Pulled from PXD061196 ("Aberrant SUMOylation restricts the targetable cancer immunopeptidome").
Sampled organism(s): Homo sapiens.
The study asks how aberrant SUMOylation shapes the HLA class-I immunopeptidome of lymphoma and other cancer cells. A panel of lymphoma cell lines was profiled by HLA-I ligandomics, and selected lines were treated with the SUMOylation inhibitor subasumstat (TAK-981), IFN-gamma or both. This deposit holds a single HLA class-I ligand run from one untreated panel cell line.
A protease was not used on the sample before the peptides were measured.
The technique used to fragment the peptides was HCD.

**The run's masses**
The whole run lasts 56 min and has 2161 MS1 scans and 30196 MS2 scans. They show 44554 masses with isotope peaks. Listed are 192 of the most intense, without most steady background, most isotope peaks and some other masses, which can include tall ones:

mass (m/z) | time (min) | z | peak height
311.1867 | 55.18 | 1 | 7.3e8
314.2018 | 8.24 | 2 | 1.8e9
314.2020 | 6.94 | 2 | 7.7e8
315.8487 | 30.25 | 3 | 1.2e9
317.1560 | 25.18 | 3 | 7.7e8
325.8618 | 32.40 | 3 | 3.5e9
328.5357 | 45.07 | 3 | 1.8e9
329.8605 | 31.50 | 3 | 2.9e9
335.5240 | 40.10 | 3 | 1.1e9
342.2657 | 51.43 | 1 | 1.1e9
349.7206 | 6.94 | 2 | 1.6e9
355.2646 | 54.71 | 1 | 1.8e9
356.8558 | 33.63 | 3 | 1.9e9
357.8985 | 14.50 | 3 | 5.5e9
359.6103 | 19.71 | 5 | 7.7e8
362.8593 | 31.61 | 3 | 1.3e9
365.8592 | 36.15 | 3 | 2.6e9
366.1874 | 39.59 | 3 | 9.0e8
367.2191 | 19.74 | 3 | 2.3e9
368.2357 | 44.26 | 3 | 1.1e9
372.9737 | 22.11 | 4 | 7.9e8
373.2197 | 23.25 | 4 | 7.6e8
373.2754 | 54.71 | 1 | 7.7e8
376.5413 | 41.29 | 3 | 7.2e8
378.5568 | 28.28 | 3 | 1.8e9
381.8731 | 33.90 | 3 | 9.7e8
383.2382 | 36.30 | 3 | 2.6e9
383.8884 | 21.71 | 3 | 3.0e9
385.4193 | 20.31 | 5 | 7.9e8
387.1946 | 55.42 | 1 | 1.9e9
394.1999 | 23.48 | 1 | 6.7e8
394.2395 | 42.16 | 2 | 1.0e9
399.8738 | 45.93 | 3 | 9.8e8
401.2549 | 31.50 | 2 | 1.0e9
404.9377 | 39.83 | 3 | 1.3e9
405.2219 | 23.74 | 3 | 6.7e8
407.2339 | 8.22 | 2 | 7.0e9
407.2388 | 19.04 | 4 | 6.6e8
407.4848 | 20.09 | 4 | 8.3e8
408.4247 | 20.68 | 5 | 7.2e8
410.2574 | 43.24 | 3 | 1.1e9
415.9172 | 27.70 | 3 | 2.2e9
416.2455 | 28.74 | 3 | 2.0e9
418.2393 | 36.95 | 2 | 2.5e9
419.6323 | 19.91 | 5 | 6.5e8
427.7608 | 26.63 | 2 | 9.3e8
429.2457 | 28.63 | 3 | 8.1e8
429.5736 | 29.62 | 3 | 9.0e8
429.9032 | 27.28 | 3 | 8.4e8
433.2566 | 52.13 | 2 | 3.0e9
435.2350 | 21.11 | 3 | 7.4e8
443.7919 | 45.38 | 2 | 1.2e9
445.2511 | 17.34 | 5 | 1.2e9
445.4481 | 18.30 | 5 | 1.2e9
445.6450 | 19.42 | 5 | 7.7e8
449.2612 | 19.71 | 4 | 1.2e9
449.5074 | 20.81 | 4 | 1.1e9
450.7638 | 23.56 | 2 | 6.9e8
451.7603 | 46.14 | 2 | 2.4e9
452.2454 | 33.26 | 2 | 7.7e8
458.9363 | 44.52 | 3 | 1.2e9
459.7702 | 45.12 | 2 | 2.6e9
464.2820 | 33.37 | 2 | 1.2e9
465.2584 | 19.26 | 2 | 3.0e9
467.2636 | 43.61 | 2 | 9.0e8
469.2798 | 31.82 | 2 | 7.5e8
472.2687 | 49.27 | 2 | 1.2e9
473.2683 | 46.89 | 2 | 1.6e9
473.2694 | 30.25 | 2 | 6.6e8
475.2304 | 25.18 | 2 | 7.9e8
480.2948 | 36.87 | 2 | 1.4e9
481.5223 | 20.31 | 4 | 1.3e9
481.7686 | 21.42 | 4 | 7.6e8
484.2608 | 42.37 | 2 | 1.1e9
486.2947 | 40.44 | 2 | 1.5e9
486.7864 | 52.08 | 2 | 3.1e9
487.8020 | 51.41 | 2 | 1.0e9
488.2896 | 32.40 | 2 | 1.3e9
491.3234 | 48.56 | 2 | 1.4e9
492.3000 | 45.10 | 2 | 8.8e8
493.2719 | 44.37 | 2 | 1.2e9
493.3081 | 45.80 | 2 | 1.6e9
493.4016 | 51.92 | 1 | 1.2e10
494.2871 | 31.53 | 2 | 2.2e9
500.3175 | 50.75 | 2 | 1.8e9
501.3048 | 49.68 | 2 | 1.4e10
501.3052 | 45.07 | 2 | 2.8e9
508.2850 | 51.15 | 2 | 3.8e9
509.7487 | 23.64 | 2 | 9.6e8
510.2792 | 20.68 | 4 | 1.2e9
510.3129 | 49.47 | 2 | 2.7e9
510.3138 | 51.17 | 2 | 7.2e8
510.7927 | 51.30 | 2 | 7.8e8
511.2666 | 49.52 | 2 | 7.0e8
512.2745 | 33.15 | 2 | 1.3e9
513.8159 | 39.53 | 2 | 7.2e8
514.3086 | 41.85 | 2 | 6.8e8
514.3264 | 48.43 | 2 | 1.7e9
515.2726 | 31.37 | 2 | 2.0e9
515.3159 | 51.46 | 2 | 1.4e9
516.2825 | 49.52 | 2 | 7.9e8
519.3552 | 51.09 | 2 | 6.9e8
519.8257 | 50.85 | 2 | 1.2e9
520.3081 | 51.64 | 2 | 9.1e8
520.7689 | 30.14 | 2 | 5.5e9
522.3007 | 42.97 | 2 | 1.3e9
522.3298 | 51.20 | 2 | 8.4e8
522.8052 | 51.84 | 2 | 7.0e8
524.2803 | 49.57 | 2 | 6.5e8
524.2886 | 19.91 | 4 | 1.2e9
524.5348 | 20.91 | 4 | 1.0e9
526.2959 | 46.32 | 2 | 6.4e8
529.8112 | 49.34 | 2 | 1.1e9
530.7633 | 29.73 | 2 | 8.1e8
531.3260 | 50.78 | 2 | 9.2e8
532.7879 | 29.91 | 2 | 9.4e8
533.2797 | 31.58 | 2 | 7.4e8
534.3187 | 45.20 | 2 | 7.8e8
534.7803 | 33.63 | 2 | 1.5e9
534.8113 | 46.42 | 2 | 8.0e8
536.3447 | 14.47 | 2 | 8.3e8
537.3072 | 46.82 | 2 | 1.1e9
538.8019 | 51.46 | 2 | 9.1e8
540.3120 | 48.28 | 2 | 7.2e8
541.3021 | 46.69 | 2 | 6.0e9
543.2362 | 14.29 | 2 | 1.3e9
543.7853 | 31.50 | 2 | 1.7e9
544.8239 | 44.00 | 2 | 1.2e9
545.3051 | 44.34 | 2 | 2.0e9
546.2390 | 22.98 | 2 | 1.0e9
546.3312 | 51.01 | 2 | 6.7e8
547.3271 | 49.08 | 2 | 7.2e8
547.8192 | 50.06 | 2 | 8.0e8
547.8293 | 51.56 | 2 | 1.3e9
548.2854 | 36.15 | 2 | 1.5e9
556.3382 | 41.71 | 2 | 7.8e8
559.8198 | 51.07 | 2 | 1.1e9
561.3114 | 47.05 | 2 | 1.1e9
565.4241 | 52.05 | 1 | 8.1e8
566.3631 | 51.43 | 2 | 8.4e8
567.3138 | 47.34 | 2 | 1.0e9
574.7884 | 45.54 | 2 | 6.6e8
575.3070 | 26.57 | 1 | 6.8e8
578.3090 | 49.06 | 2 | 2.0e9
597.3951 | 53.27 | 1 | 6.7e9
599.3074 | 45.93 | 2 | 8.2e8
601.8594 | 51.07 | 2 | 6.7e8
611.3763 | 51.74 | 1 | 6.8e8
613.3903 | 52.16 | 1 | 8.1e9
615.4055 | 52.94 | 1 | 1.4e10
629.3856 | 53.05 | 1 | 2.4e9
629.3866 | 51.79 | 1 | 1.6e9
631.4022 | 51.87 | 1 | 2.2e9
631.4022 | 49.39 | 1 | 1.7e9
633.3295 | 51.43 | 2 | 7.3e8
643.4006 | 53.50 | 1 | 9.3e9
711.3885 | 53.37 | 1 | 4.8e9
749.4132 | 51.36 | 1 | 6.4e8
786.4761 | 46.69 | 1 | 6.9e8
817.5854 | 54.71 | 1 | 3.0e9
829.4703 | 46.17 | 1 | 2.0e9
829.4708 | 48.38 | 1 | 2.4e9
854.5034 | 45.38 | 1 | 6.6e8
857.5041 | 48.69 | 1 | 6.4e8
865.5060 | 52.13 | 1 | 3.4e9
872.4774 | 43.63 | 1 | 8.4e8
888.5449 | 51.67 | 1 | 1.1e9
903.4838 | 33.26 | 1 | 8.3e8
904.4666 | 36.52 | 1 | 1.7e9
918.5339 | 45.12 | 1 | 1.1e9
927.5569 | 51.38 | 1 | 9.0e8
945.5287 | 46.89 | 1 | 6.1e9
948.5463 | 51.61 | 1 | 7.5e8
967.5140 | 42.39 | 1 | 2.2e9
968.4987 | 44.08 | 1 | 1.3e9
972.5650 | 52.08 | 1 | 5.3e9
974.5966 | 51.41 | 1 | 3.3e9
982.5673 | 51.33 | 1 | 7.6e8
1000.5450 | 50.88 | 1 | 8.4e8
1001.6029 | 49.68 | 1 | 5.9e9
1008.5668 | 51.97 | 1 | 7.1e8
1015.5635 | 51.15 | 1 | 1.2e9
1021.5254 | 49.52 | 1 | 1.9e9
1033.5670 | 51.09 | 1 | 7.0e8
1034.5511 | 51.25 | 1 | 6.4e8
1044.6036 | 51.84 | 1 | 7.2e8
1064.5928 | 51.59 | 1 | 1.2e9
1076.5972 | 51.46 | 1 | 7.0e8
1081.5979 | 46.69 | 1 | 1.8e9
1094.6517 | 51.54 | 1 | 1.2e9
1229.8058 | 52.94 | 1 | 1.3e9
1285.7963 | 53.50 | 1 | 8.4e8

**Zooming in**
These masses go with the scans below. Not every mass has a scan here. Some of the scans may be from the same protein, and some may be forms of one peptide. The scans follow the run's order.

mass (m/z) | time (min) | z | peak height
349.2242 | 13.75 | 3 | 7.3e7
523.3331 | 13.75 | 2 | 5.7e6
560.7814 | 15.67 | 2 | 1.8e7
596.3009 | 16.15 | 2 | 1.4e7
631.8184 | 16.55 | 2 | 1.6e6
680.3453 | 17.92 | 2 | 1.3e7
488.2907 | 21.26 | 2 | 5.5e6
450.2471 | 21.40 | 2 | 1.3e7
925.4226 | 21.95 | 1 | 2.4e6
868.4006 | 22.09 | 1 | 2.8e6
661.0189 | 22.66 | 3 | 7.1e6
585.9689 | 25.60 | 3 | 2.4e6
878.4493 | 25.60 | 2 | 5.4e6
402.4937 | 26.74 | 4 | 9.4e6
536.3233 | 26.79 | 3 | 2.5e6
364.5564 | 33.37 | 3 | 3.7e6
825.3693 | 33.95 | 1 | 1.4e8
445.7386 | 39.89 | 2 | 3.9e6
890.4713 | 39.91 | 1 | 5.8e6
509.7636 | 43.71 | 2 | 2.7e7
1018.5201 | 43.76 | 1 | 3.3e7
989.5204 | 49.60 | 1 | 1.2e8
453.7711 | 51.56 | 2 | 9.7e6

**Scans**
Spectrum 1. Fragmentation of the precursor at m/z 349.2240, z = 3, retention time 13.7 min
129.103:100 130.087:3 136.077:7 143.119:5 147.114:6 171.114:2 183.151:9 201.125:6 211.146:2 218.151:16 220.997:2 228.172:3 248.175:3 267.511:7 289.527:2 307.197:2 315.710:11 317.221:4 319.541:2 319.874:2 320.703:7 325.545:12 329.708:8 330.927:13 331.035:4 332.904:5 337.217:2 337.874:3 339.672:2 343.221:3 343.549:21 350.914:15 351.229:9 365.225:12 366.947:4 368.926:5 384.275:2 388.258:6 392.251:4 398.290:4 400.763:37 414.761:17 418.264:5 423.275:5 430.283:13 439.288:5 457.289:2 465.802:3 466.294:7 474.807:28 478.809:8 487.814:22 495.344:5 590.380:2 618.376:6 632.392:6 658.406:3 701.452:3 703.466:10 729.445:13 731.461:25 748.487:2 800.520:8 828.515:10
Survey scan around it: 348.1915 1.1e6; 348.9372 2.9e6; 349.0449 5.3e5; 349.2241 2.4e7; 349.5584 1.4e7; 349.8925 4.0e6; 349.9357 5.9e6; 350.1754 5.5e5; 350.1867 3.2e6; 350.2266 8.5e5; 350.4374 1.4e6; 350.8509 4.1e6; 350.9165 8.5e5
Matches:
1. PLRKYAVKA, 0.99
Ion assignments: 218.151 = y2, 317.221 = y3, 388.258 = y4, 418.264 = y7++, 474.807 = y8++, 211.146 = b2, 495.344 = b4, 248.175 = b4++, 658.406 = b5, 329.708 = b5++, 729.445 = b6, 365.225 = b6++, 828.515 = b7, 414.761 = b7++, 478.809 = b8++, 201.125 = y2-NH3, 466.294 = y8-NH3++, 320.703 = b5-H2O++, 183.151 = a2, 701.452 = a6, 800.520 = a7, 343.221 = prec-H2O+++, 343.549 = prec-NH3+++, 398.290 = int(LRK), 136.077 = immonium Y

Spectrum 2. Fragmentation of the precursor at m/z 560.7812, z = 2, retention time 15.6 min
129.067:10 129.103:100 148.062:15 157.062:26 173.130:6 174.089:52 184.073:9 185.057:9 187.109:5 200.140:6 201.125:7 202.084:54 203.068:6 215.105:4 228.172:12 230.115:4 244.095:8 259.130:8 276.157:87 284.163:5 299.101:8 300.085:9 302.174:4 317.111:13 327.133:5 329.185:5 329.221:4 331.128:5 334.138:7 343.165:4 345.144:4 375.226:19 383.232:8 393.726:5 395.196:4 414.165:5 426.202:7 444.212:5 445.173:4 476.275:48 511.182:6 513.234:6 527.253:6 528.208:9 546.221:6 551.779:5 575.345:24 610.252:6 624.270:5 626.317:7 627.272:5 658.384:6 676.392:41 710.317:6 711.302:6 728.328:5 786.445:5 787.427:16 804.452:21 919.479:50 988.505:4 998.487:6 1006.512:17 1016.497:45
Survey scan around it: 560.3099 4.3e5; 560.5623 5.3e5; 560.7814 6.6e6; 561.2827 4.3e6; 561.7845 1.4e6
Matches:
1. NSDQTVTVKE, 0.99
Ion assignments: 148.062 = y1, 276.157 = y2, 375.226 = y3, 476.275 = y4, 575.345 = y5, 676.392 = y6, 804.452 = y7, 919.479 = y8, 1006.512 = y9, 202.084 = b2, 317.111 = b3, 445.173 = b4, 546.221 = b5, 259.130 = y2-NH3, 658.384 = y6-H2O, 786.445 = y7-H2O, 787.427 = y7-NH3, 393.726 = y7-H2O++, 988.505 = y9-H2O, 184.073 = b2-H2O, 185.057 = b2-NH3, 299.101 = b3-H2O, 300.085 = b3-NH3, 528.208 = b5-H2O, 627.272 = b6-H2O, 728.328 = b7-H2O, 174.089 = a2, 551.779 = prec-H2O++, 173.130 = int(TV-CO), 201.125 = int(TV), 203.068 = int(SD), 228.172 = int(VK), 230.115 = int(QT), 244.095 = int(DQ), 284.163 = int(TVT-H2O), 302.174 = int(TVT), 327.133 = int(DQT-H2O), 329.185 = int(QTV), 329.221 = int(TVK), 331.128 = int(SDQ), 345.144 = int(DQT), 444.212 = int(DQTV)

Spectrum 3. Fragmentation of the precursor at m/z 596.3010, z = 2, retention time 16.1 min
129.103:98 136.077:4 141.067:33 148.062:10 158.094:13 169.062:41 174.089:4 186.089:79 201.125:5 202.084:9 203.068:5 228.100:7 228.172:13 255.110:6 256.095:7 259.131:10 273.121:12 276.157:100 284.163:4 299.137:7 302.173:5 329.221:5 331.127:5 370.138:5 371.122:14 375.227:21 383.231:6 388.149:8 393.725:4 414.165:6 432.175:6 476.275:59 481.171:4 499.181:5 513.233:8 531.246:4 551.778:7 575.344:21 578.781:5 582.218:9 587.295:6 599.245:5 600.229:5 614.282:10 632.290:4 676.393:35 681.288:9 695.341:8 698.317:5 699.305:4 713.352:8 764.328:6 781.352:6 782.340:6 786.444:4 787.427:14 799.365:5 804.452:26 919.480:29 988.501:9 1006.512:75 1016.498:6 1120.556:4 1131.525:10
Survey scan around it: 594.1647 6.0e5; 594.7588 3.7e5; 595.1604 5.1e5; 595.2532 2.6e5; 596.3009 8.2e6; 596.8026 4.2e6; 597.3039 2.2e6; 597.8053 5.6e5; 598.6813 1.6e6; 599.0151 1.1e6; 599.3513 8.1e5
Compared with scan 2, this peptide measures about 71.04 Da heavier. Recurring here: that scan's y2, y3, y4, y5, y6, y7, y8 and y9. Shifted by that mass: scan 2's b2 to 273.121 (b3 here), b3 to 388.149 (b4 here).
Matches:
1. ANSDQTVTVKE, 0.99
Ion assignments: 148.062 = y1, 276.157 = y2, 375.227 = y3, 476.275 = y4, 575.344 = y5, 676.393 = y6, 804.452 = y7, 919.480 = y8, 1006.512 = y9, 1120.556 = y10, 186.089 = b2, 273.121 = b3, 388.149 = b4, 259.131 = y2-NH3, 786.444 = y7-H2O, 787.427 = y7-NH3, 393.725 = y7-H2O++, 988.501 = y9-H2O, 551.778 = y10-H2O++, 169.062 = b2-NH3, 255.110 = b3-H2O, 256.095 = b3-NH3, 370.138 = b4-H2O, 371.122 = b4-NH3, 499.181 = b5-NH3, 599.245 = b6-H2O, 600.229 = b6-NH3, 698.317 = b7-H2O, 699.305 = b7-NH3, 799.365 = b8-H2O, 158.094 = a2, 587.295 = prec-H2O++, 174.089 = int(NS-CO), 201.125 = int(TV), 202.084 = int(NS), 203.068 = int(SD), 228.172 = int(VK), 284.163 = int(TVT-H2O), 302.173 = int(TVT), 329.221 = int(TVK), 331.127 = int(SDQ), 432.175 = int(SDQT)

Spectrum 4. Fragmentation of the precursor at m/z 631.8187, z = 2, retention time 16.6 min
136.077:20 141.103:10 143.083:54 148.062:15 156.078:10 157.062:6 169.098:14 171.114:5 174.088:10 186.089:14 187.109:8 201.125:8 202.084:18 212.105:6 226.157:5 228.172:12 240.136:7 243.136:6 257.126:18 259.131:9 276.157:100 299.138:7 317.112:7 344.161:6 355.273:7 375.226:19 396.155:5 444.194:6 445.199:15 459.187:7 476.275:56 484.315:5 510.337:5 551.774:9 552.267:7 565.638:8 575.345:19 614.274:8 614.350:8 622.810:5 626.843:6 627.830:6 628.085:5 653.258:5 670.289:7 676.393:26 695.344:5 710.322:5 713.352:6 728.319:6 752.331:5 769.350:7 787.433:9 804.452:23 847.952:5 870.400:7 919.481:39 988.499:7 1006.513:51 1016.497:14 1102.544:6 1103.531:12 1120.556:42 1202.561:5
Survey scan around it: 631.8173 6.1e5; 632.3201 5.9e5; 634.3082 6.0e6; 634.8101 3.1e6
Compared with scan 3, this peptide measures about 71.04 Da heavier. The peaks in common include scan 3's y3, y4, y5, y6, y7, y8, y9 and y10. Moved by the same mass: that scan's b2 to 257.126 (b3 here), b3 to 344.161 (b4 here), b4 to 459.187 (b5 here).
Matches:
1. AANSDQTVTVKE, 0.99
Ion assignments: 148.062 = y1, 276.157 = y2, 375.226 = y3, 476.275 = y4, 575.345 = y5, 676.393 = y6, 804.452 = y7, 919.481 = y8, 1006.513 = y9, 1120.556 = y10, 143.083 = b2, 257.126 = b3, 344.161 = b4, 459.187 = b5, 259.131 = y2-NH3, 787.433 = y7-NH3, 988.499 = y9-H2O, 1102.544 = y10-H2O, 1103.531 = y10-NH3, 551.774 = y10-H2O++, 552.267 = y10-NH3++, 670.289 = b7-H2O, 769.350 = b8-H2O, 870.400 = b9-H2O, 622.810 = prec-H2O++, 174.088 = int(NS-CO), 186.089 = int(AN), 201.125 = int(TV), 202.084 = int(NS), 228.172 = int(VK), 317.112 = int(NSD)

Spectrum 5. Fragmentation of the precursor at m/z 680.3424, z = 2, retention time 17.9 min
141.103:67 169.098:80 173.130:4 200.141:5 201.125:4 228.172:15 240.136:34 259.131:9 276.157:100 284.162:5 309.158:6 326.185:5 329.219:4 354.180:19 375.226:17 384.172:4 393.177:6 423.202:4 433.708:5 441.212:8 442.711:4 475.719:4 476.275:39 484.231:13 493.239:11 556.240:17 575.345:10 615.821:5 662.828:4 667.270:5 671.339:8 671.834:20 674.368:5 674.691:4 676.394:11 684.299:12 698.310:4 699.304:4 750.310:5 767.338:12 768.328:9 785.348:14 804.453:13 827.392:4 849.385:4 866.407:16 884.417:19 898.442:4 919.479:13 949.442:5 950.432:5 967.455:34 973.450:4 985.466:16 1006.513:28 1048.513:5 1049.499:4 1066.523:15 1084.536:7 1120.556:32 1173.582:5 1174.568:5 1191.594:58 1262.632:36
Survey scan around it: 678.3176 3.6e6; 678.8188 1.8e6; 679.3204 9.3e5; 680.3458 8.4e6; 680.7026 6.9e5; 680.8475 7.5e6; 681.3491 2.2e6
Against scan 4, this peptide measures about 97.05 Da heavier. The peaks in common include that scan's y3, y4, y5, y6, y7, y8, y9 and y10. Moved by the same mass: that scan's b2 to 240.136 (b3 here), b3 to 354.180 (b4 here), b4 to 441.212 (b5 here), b5 to 556.240 (b6 here).
Matches:
1. PAANSDQTVTVKE, 0.99
Ion assignments: 276.157 = y2, 375.226 = y3, 476.275 = y4, 575.345 = y5, 676.394 = y6, 804.453 = y7, 919.479 = y8, 1006.513 = y9, 1120.556 = y10, 1191.594 = y11, 1262.632 = y12, 169.098 = b2, 240.136 = b3, 354.180 = b4, 441.212 = b5, 556.240 = b6, 684.299 = b7, 785.348 = b8, 884.417 = b9, 985.466 = b10, 1084.536 = b11, 259.131 = y2-NH3, 1173.582 = y11-H2O, 1174.568 = y11-NH3, 423.202 = b5-H2O, 667.270 = b7-NH3, 767.338 = b8-H2O, 768.328 = b8-NH3, 866.407 = b9-H2O, 967.455 = b10-H2O, 1066.523 = b11-H2O, 141.103 = a2, 326.185 = a4, 671.339 = prec-H2O++, 671.834 = prec-NH3++, 173.130 = int(TV-CO), 201.125 = int(TV), 228.172 = int(VK), 329.219 = int(TVK)

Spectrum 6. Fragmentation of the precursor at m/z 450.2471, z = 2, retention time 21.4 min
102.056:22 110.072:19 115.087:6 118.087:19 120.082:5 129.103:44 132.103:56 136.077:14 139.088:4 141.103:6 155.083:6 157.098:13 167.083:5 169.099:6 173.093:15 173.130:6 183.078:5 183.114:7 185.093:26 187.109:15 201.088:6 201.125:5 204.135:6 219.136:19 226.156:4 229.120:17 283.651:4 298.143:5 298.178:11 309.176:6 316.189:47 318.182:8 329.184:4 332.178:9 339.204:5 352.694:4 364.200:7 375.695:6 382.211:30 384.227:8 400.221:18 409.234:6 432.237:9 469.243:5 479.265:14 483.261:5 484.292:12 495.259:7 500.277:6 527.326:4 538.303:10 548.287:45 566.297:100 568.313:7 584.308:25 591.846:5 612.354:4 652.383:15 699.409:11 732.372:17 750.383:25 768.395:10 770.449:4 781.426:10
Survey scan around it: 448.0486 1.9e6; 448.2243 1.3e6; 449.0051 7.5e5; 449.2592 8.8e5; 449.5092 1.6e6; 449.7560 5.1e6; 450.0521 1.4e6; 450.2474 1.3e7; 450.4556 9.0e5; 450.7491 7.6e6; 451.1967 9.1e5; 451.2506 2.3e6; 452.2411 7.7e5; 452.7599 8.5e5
Matches:
1. EAKAPSPSI, 0.99
Ion assignments: 132.103 = y1, 219.136 = y2, 316.189 = y3, 500.277 = y5, 699.409 = y7, 770.449 = y8, 201.088 = b2, 329.184 = b3, 400.221 = b4, 584.308 = b6, 768.395 = b8, 201.125 = y2-H2O, 298.178 = y3-H2O, 183.078 = b2-H2O, 382.211 = b4-H2O, 479.265 = b5-H2O, 566.297 = b6-H2O, 283.651 = b6-H2O++, 332.178 = b7-H2O++, 750.383 = b8-H2O, 375.695 = b8-H2O++, 102.056 = a1, 173.093 = a2, 141.103 = int(AP-CO), 157.098 = int(PS-CO), 167.083 = int(PS-H2O), 169.099 = int(AP), 185.093 = int(PS), 384.227 = int(KAPS)

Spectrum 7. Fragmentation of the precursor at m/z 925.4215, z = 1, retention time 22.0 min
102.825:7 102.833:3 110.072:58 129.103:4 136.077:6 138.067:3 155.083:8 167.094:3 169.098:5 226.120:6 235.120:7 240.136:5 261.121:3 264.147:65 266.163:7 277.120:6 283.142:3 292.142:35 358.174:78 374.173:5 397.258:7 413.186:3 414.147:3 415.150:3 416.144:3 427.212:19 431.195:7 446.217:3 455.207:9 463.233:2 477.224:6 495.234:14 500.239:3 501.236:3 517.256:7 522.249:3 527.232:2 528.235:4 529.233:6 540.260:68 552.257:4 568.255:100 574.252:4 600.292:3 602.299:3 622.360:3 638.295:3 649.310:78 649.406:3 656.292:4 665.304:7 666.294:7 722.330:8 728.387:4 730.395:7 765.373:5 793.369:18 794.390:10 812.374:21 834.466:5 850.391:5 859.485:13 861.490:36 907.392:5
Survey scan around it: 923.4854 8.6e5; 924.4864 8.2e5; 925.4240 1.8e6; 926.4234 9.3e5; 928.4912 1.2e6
Matches:
1. (+42.01)-AYPGHPGAGG, 0.99
Ion assignments: 261.121 = y4, 358.174 = y5, 495.234 = y6, 552.257 = y7, 649.310 = y8, 812.374 = y9, 277.120 = b2, 374.173 = b3, 431.195 = b4, 568.255 = b5, 665.304 = b6, 722.330 = b7, 793.369 = b8, 850.391 = b9, 540.260 = a5, 765.373 = a8, 155.083 = int(PG), 226.120 = int(PGA), 235.120 = int(HP), 283.142 = int(PGAG), 292.142 = int(PGH), 446.217 = int(PGHPG), 455.207 = int(YPGH), 517.256 = int(PGHPGA), 110.072 = immonium H, 136.077 = immonium Y

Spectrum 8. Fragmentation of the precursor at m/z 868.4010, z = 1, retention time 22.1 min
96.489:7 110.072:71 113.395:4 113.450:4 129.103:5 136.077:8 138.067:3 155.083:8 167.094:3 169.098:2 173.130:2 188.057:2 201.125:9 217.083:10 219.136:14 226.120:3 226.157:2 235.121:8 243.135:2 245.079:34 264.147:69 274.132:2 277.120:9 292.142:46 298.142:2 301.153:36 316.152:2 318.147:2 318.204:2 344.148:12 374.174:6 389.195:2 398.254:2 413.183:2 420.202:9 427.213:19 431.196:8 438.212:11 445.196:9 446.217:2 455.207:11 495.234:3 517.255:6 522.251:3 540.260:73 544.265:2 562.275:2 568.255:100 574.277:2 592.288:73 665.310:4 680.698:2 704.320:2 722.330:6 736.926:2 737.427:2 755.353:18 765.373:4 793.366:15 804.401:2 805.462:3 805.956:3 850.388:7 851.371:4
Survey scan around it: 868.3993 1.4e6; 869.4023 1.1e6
Relative to scan 7, the neutral mass is about 57.02 Da lighter. The peaks in common include scan 7's b2, b3, b4, b5, b6, b7 and b8. Moved by the same mass: scan 7's y5 to 301.153 (y4 here), y6 to 438.212 (y5 here), y7 to 495.234 (y6 here), y8 to 592.288 (y7 here), y9 to 755.353 (y8 here).
Matches:
1. (+42.01)-AYPGHPGAG, 0.99
Ion assignments: 301.153 = y4, 438.212 = y5, 495.234 = y6, 592.288 = y7, 755.353 = y8, 277.120 = b2, 374.174 = b3, 431.196 = b4, 568.255 = b5, 665.310 = b6, 722.330 = b7, 793.366 = b8, 413.183 = b4-H2O, 704.320 = b7-H2O, 540.260 = a5, 765.373 = a8, 850.388 = prec-H2O, 851.371 = prec-NH3, 155.083 = int(PG), 226.120 = int(PGA), 235.121 = int(HP), 292.142 = int(PGH), 318.147 = int(YPG), 389.195 = int(PGHP), 446.217 = int(PGHPG), 455.207 = int(YPGH), 517.255 = int(PGHPGA), 110.072 = immonium H, 136.077 = immonium Y

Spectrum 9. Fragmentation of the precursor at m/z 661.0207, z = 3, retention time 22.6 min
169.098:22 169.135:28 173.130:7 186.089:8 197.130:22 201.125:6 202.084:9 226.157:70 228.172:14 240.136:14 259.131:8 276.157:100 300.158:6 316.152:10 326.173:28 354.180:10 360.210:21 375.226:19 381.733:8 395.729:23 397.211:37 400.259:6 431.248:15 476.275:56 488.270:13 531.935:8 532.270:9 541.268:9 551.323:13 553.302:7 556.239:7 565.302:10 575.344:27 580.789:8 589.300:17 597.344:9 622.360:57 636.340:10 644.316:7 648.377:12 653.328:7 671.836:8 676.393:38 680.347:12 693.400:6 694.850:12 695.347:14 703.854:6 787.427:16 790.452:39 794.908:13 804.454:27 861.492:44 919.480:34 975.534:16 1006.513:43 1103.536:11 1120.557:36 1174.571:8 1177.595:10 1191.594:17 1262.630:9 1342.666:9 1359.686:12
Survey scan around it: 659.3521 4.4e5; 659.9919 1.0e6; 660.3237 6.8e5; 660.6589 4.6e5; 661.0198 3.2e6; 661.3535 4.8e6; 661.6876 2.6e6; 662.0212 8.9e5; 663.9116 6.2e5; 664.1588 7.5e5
Relative to scan 5, the neutral mass is about 621.37 Da heavier. Recurring here: that scan's y5, y6, y7, y8, y9, y10, y11 and y12. Shifted by that mass: scan 5's b2 to 790.452 (b8 here), b3 to 861.492 (b9 here), b4 to 975.534 (b10 here), b6 to 1177.595 (b12 here).
Matches:
1. PKPVEAPAANSDQTVTVKE, 0.90
Ion assignments: 276.157 = y2, 375.226 = y3, 476.275 = y4, 575.344 = y5, 676.393 = y6, 804.454 = y7, 919.480 = y8, 1006.513 = y9, 1120.557 = y10, 1191.594 = y11, 1262.630 = y12, 1359.686 = y13, 680.347 = y13++, 226.157 = b2, 551.323 = b5, 622.360 = b6, 360.210 = b7++, 790.452 = b8, 395.729 = b8++, 861.492 = b9, 431.248 = b9++, 975.534 = b10, 488.270 = b10++, 1177.595 = b12, 589.300 = b12++, 653.328 = b13++, 703.854 = b14++, 259.131 = y2-NH3, 787.427 = y7-NH3, 1103.536 = y10-NH3, 1174.571 = y11-NH3, 1342.666 = y13-NH3, 671.836 = y13-NH3++, 580.789 = b12-NH3++, 694.850 = b14-H2O++, 695.347 = b14-NH3++, 794.908 = b16-H2O++, 169.098 = int(AP), 169.135 = int(PV-CO), 173.130 = int(TV-CO), 186.089 = int(AN), 197.130 = int(PV), 201.125 = int(TV), 202.084 = int(NS), 228.172 = int(VK), 240.136 = int(APA), 300.158 = int(VEA), 326.173 = int(PVE), 354.180 = int(PAAN), 397.211 = int(PVEA), 556.239 = int(PAANSD), 565.302 = int(PVEAPA)

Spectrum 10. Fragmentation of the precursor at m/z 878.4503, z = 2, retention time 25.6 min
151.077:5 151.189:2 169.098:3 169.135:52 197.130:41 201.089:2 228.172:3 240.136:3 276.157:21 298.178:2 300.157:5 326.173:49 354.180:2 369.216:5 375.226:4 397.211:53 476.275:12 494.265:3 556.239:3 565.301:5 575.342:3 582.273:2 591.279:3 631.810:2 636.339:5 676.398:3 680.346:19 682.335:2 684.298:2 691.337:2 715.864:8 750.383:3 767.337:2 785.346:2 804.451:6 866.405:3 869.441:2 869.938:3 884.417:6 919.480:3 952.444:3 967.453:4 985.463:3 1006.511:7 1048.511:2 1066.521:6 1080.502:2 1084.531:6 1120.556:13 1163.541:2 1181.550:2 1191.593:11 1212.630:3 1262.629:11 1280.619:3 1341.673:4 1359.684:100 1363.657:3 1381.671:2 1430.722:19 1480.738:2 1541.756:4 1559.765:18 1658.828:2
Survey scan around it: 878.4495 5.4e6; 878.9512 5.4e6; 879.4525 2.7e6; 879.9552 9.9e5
Compared with scan 9, the neutral mass is about 225.15 Da lighter. Recurring here: that scan's y7, y8, y9, y10, y11, y12, y13 and y13++. Moved by the same mass: that scan's b5 to 326.173 (b3 here), b6 to 397.211 (b4 here), b8 to 565.301 (b6 here), b9 to 636.339 (b7 here), b10 to 750.383 (b8 here).
Matches:
1. PVEAPAANSDQTVTVKE, 0.99
Ion assignments: 276.157 = y2, 375.226 = y3, 476.275 = y4, 575.342 = y5, 676.398 = y6, 804.451 = y7, 919.480 = y8, 1006.511 = y9, 1120.556 = y10, 1191.593 = y11, 1262.629 = y12, 1359.684 = y13, 680.346 = y13++, 1430.722 = y14, 715.864 = y14++, 1559.765 = y15, 1658.828 = y16, 197.130 = b2, 326.173 = b3, 397.211 = b4, 494.265 = b5, 565.301 = b6, 636.339 = b7, 750.383 = b8, 952.444 = b10, 1080.502 = b11, 1181.550 = b12, 1280.619 = b13, 1381.671 = b14, 1480.738 = b15, 1341.673 = y13-H2O, 1541.756 = y15-H2O, 1163.541 = b12-H2O, 1363.657 = b14-H2O, 169.135 = a2, 298.178 = a3, 369.216 = a4, 869.441 = prec-H2O++, 869.938 = prec-NH3++, 169.098 = int(AP), 201.089 = int(EA), 228.172 = int(VK), 240.136 = int(APA), 300.157 = int(VEA), 354.180 = int(PAAN), 556.239 = int(PAANSD)

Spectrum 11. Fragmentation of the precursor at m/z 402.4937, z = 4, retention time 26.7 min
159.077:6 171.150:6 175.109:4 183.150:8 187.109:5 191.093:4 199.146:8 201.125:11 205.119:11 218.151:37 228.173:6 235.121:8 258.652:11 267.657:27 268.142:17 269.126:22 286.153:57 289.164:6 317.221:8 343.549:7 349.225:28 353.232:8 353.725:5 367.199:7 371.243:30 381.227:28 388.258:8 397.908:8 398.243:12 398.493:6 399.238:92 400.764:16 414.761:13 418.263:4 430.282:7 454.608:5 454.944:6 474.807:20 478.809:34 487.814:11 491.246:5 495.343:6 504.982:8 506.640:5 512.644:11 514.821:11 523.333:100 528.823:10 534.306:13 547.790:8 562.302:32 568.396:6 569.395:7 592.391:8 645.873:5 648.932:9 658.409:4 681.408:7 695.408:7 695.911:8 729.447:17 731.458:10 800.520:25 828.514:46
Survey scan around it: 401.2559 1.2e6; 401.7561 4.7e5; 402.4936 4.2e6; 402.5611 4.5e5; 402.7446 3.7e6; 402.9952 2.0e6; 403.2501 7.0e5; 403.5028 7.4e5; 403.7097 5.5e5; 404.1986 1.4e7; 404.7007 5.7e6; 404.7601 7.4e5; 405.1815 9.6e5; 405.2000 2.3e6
Relative to scan 1, this peptide measures about 561.30 Da heavier. Recurring here: scan 1's y2, y3, y4, y7++ and y8++. Shifted by that mass, divided by the ion's charge: that scan's b4++ to 528.823 (b8++ here), b6++ to 645.873 (b10++ here), b7++ to 695.408 (b11++ here).
Matches:
1. ERLYPLRKYAVKA, 0.99
Ion assignments: 218.151 = y2, 317.221 = y3, 388.258 = y4, 418.263 = y7++, 474.807 = y8++, 523.333 = y9++, 349.225 = y9+++, 286.153 = b2, 399.238 = b3, 562.302 = b4, 528.823 = b8++, 645.873 = b10++, 695.408 = b11++, 506.640 = b12+++, 201.125 = y2-NH3, 514.821 = y9-NH3++, 268.142 = b2-H2O, 269.126 = b2-NH3, 381.227 = b3-H2O, 371.243 = a3, 534.306 = a4, 228.173 = int(VK), 495.343 = int(PLRK), 658.409 = int(PLRKY), 729.447 = int(PLRKYA), 695.911 = b11++ 13C

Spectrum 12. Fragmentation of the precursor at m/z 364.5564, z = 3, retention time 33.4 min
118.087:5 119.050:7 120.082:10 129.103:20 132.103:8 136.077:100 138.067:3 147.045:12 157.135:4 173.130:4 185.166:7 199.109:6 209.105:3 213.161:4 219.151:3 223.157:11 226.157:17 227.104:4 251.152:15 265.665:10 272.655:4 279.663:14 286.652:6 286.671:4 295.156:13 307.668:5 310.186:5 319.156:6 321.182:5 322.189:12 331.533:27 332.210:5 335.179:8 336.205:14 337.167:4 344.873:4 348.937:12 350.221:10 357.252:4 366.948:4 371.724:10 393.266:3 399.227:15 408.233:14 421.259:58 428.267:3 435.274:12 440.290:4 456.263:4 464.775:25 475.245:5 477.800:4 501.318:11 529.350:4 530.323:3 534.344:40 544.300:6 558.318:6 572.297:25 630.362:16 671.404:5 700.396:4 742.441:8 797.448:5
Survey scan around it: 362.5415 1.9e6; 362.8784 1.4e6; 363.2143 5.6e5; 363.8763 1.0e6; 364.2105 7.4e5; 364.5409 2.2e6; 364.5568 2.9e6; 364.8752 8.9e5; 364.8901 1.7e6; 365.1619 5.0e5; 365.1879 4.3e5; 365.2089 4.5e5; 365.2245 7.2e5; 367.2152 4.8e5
Matches:
1. HLVAHLFRV, 0.99
Ion assignments: 118.087 = y1, 534.344 = y4, 742.441 = y6, 371.724 = y6++, 477.800 = y8++, 251.152 = b2, 350.221 = b3, 421.259 = b4, 558.318 = b5, 279.663 = b5++, 671.404 = b6, 336.205 = b6++, 332.210 = b3-H2O, 223.157 = a2, 393.266 = a4, 530.323 = a5, 322.189 = int(AHL), 120.082 = immonium F

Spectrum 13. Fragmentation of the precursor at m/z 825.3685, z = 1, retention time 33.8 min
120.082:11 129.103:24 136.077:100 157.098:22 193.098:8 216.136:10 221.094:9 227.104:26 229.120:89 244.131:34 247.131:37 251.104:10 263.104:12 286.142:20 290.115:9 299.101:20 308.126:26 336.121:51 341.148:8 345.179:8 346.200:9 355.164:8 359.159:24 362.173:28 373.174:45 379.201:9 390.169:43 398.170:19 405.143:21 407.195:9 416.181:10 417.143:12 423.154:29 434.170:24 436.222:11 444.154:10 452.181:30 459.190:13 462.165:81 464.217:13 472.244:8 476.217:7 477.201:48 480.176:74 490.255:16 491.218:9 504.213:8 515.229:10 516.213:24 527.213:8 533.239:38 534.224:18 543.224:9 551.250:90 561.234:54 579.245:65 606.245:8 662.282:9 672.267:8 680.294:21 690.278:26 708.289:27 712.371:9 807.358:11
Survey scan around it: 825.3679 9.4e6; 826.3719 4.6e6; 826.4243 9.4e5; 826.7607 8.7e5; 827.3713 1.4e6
Matches:
1. DGYSGVEV, 0.98
Ion assignments: 247.131 = y2, 346.200 = y3, 490.255 = y5, 336.121 = b3, 423.154 = b4, 480.176 = b5, 579.245 = b6, 708.289 = b7, 229.120 = y2-H2O, 472.244 = y5-H2O, 405.143 = b4-H2O, 462.165 = b5-H2O, 561.234 = b6-H2O, 690.278 = b7-H2O, 308.126 = a3, 452.181 = a5, 551.250 = a6, 680.294 = a7, 807.358 = prec-H2O, 129.103 = int(GV-CO), 157.098 = int(GV), 193.098 = int(GY-CO), 221.094 = int(GY), 244.131 = int(SGV), 251.104 = int(YS), 286.142 = int(GVE), 373.174 = int(SGVE), 407.195 = int(YSGV), 136.077 = immonium Y

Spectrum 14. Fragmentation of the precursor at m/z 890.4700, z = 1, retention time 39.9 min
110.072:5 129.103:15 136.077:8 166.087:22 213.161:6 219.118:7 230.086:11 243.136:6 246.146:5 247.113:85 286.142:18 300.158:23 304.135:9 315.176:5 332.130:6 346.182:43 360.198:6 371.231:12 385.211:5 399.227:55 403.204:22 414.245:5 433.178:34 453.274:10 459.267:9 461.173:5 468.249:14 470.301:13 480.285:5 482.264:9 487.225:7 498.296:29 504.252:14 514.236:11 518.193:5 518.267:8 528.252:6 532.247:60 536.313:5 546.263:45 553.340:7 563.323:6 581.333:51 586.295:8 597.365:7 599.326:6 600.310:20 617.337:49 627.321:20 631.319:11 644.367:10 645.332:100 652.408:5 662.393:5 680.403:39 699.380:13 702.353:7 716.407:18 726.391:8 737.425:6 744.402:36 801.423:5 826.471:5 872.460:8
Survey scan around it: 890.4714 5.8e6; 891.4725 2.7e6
Matches:
1. VM(+15.99)VGELVGA, 0.99
Ion assignments: 246.146 = y3, 644.367 = y7, 247.113 = b2, 346.182 = b3, 403.204 = b4, 532.247 = b5, 645.332 = b6, 744.402 = b7, 801.423 = b8, 468.249 = b5-CH4SO, 514.236 = b5-H2O, 581.333 = b6-CH4SO, 627.321 = b6-H2O, 680.403 = b7-CH4SO, 726.391 = b7-H2O, 737.425 = b8-CH4SO, 219.118 = a2, 504.252 = a5, 617.337 = a6, 716.407 = a7, 826.471 = prec-CH4SO, 872.460 = prec-H2O, 286.142 = int(VGE), 300.158 = int(GEL), 304.135 = int(M(+15.99)VG), 399.227 = int(VGEL), 433.178 = int(M(+15.99)VGE)

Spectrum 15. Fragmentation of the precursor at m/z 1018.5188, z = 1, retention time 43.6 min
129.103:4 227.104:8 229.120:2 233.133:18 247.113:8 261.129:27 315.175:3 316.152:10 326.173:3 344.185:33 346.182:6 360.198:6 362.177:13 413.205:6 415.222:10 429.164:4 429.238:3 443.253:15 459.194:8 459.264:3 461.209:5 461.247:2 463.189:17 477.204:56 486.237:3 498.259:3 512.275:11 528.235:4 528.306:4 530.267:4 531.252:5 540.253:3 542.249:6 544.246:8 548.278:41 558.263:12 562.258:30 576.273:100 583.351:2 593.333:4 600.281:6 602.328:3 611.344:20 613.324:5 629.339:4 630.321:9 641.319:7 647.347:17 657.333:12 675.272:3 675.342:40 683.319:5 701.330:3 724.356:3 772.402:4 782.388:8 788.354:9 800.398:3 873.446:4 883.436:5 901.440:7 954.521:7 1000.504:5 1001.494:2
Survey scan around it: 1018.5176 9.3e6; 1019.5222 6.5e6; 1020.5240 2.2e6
Matches:
1. M(+15.99)ITDVVPEV, 0.99
Ion assignments: 344.185 = y3, 443.253 = y4, 261.129 = b2, 362.177 = b3, 477.204 = b4, 576.273 = b5, 675.342 = b6, 772.402 = b7, 901.440 = b8, 229.120 = y2-H2O, 326.173 = y3-H2O, 413.205 = b4-CH4SO, 459.194 = b4-H2O, 512.275 = b5-CH4SO, 558.263 = b5-H2O, 611.344 = b6-CH4SO, 657.333 = b6-H2O, 883.436 = b8-H2O, 233.133 = a2, 548.278 = a5, 647.347 = a6, 873.446 = a8, 954.521 = prec-CH4SO, 1000.504 = prec-H2O, 1001.494 = prec-NH3, 227.104 = int(PE), 316.152 = int(TDV), 415.222 = int(TDVV), 429.238 = int(ITDV)

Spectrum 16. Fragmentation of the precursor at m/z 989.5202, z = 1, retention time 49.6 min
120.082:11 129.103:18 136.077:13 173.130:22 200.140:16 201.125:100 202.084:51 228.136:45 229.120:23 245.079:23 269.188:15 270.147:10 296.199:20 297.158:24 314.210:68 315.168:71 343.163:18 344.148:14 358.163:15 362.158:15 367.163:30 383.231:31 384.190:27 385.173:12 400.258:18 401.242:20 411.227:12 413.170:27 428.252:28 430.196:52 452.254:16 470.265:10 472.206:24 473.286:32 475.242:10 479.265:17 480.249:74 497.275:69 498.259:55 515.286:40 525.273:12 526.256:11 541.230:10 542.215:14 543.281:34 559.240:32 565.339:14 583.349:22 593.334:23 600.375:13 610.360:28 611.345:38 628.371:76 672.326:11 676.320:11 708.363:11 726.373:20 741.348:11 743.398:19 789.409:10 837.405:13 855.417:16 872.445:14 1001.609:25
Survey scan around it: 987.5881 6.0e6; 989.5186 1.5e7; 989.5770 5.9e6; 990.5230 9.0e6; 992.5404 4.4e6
Matches:
1. SLLSNLDEV, 0.50
2. SIISNLDEV, 0.50
Ion assignments, assuming the first: 362.158 = y3, 475.242 = y4, 676.320 = y6, 789.409 = y7, 201.125 = b2, 314.210 = b3, 401.242 = b4, 515.286 = b5, 628.371 = b6, 743.398 = b7, 872.445 = b8, 229.120 = y2-H2O, 344.148 = y3-H2O, 383.231 = b4-H2O, 497.275 = b5-H2O, 498.259 = b5-NH3, 610.360 = b6-H2O, 611.345 = b6-NH3, 726.373 = b7-NH3, 855.417 = b8-NH3, 173.130 = a2, 600.375 = a6, 297.158 = int(LSN-H2O), 315.168 = int(LSN), 343.163 = int(NLD), 358.163 = int(LDE), 428.252 = int(LLSN), 430.196 = int(SNLD), 472.206 = int(NLDE)

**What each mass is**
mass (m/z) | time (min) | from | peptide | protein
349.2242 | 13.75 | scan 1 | PLRKYAVKA | RPL35
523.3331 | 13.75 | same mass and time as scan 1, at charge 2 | PLRKYAVKA | RPL35
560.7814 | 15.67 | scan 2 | NSDQTVTVKE | BASP1
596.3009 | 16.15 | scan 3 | ANSDQTVTVKE | BASP1
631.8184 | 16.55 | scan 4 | AANSDQTVTVKE | BASP1
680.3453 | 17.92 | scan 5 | PAANSDQTVTVKE | BASP1
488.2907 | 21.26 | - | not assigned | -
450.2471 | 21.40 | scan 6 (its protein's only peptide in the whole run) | EAKAPSPSI | RABGEF1 (rests on one peptide)
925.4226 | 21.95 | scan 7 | (+42.01)-AYPGHPGAGG | SRI
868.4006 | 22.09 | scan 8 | (+42.01)-AYPGHPGAG | SRI
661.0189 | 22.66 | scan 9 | PKPVEAPAANSDQTVTVKE | BASP1
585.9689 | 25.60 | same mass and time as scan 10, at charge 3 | PVEAPAANSDQTVTVKE | BASP1
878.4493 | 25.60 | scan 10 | PVEAPAANSDQTVTVKE | BASP1
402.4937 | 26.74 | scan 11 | ERLYPLRKYAVKA | RPL35
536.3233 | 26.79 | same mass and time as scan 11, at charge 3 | ERLYPLRKYAVKA | RPL35
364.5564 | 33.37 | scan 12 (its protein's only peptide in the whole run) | HLVAHLFRV | GMIP (rests on one peptide)
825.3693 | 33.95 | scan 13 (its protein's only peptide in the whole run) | DGYSGVEV | RPS3 (rests on one peptide)
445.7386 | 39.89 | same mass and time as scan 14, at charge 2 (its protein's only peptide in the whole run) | VM(+15.99)VGELVGA | NOP58 (rests on one peptide)
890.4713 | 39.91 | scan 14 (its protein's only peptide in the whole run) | VM(+15.99)VGELVGA | NOP58 (rests on one peptide)
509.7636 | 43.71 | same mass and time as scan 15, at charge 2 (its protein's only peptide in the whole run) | M(+15.99)ITDVVPEV | TOX4 (rests on one peptide)
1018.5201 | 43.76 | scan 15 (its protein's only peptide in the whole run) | M(+15.99)ITDVVPEV | TOX4 (rests on one peptide)
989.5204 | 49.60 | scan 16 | SLLSNLDEV (I or L uncertain) | PDCD6IP (or a close relative)
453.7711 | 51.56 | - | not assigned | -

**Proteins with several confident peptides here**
- Scans 1 and 11: 2 peptides of Large ribosomal subunit protein uL29 (RPL35, P42766). These scans cover residues 111-123 of its 123 residues.
- Scans 2, 3, 4, 5, 9 and 10: 6 peptides of Brain acid soluble protein 1 (BASP1, P80723). These scans cover residues 209-227 of its 227 residues.
- Scans 7 and 8: 2 peptides of Sorcin (SRI, P30626). These scans cover residues 2-11 of its 198 residues.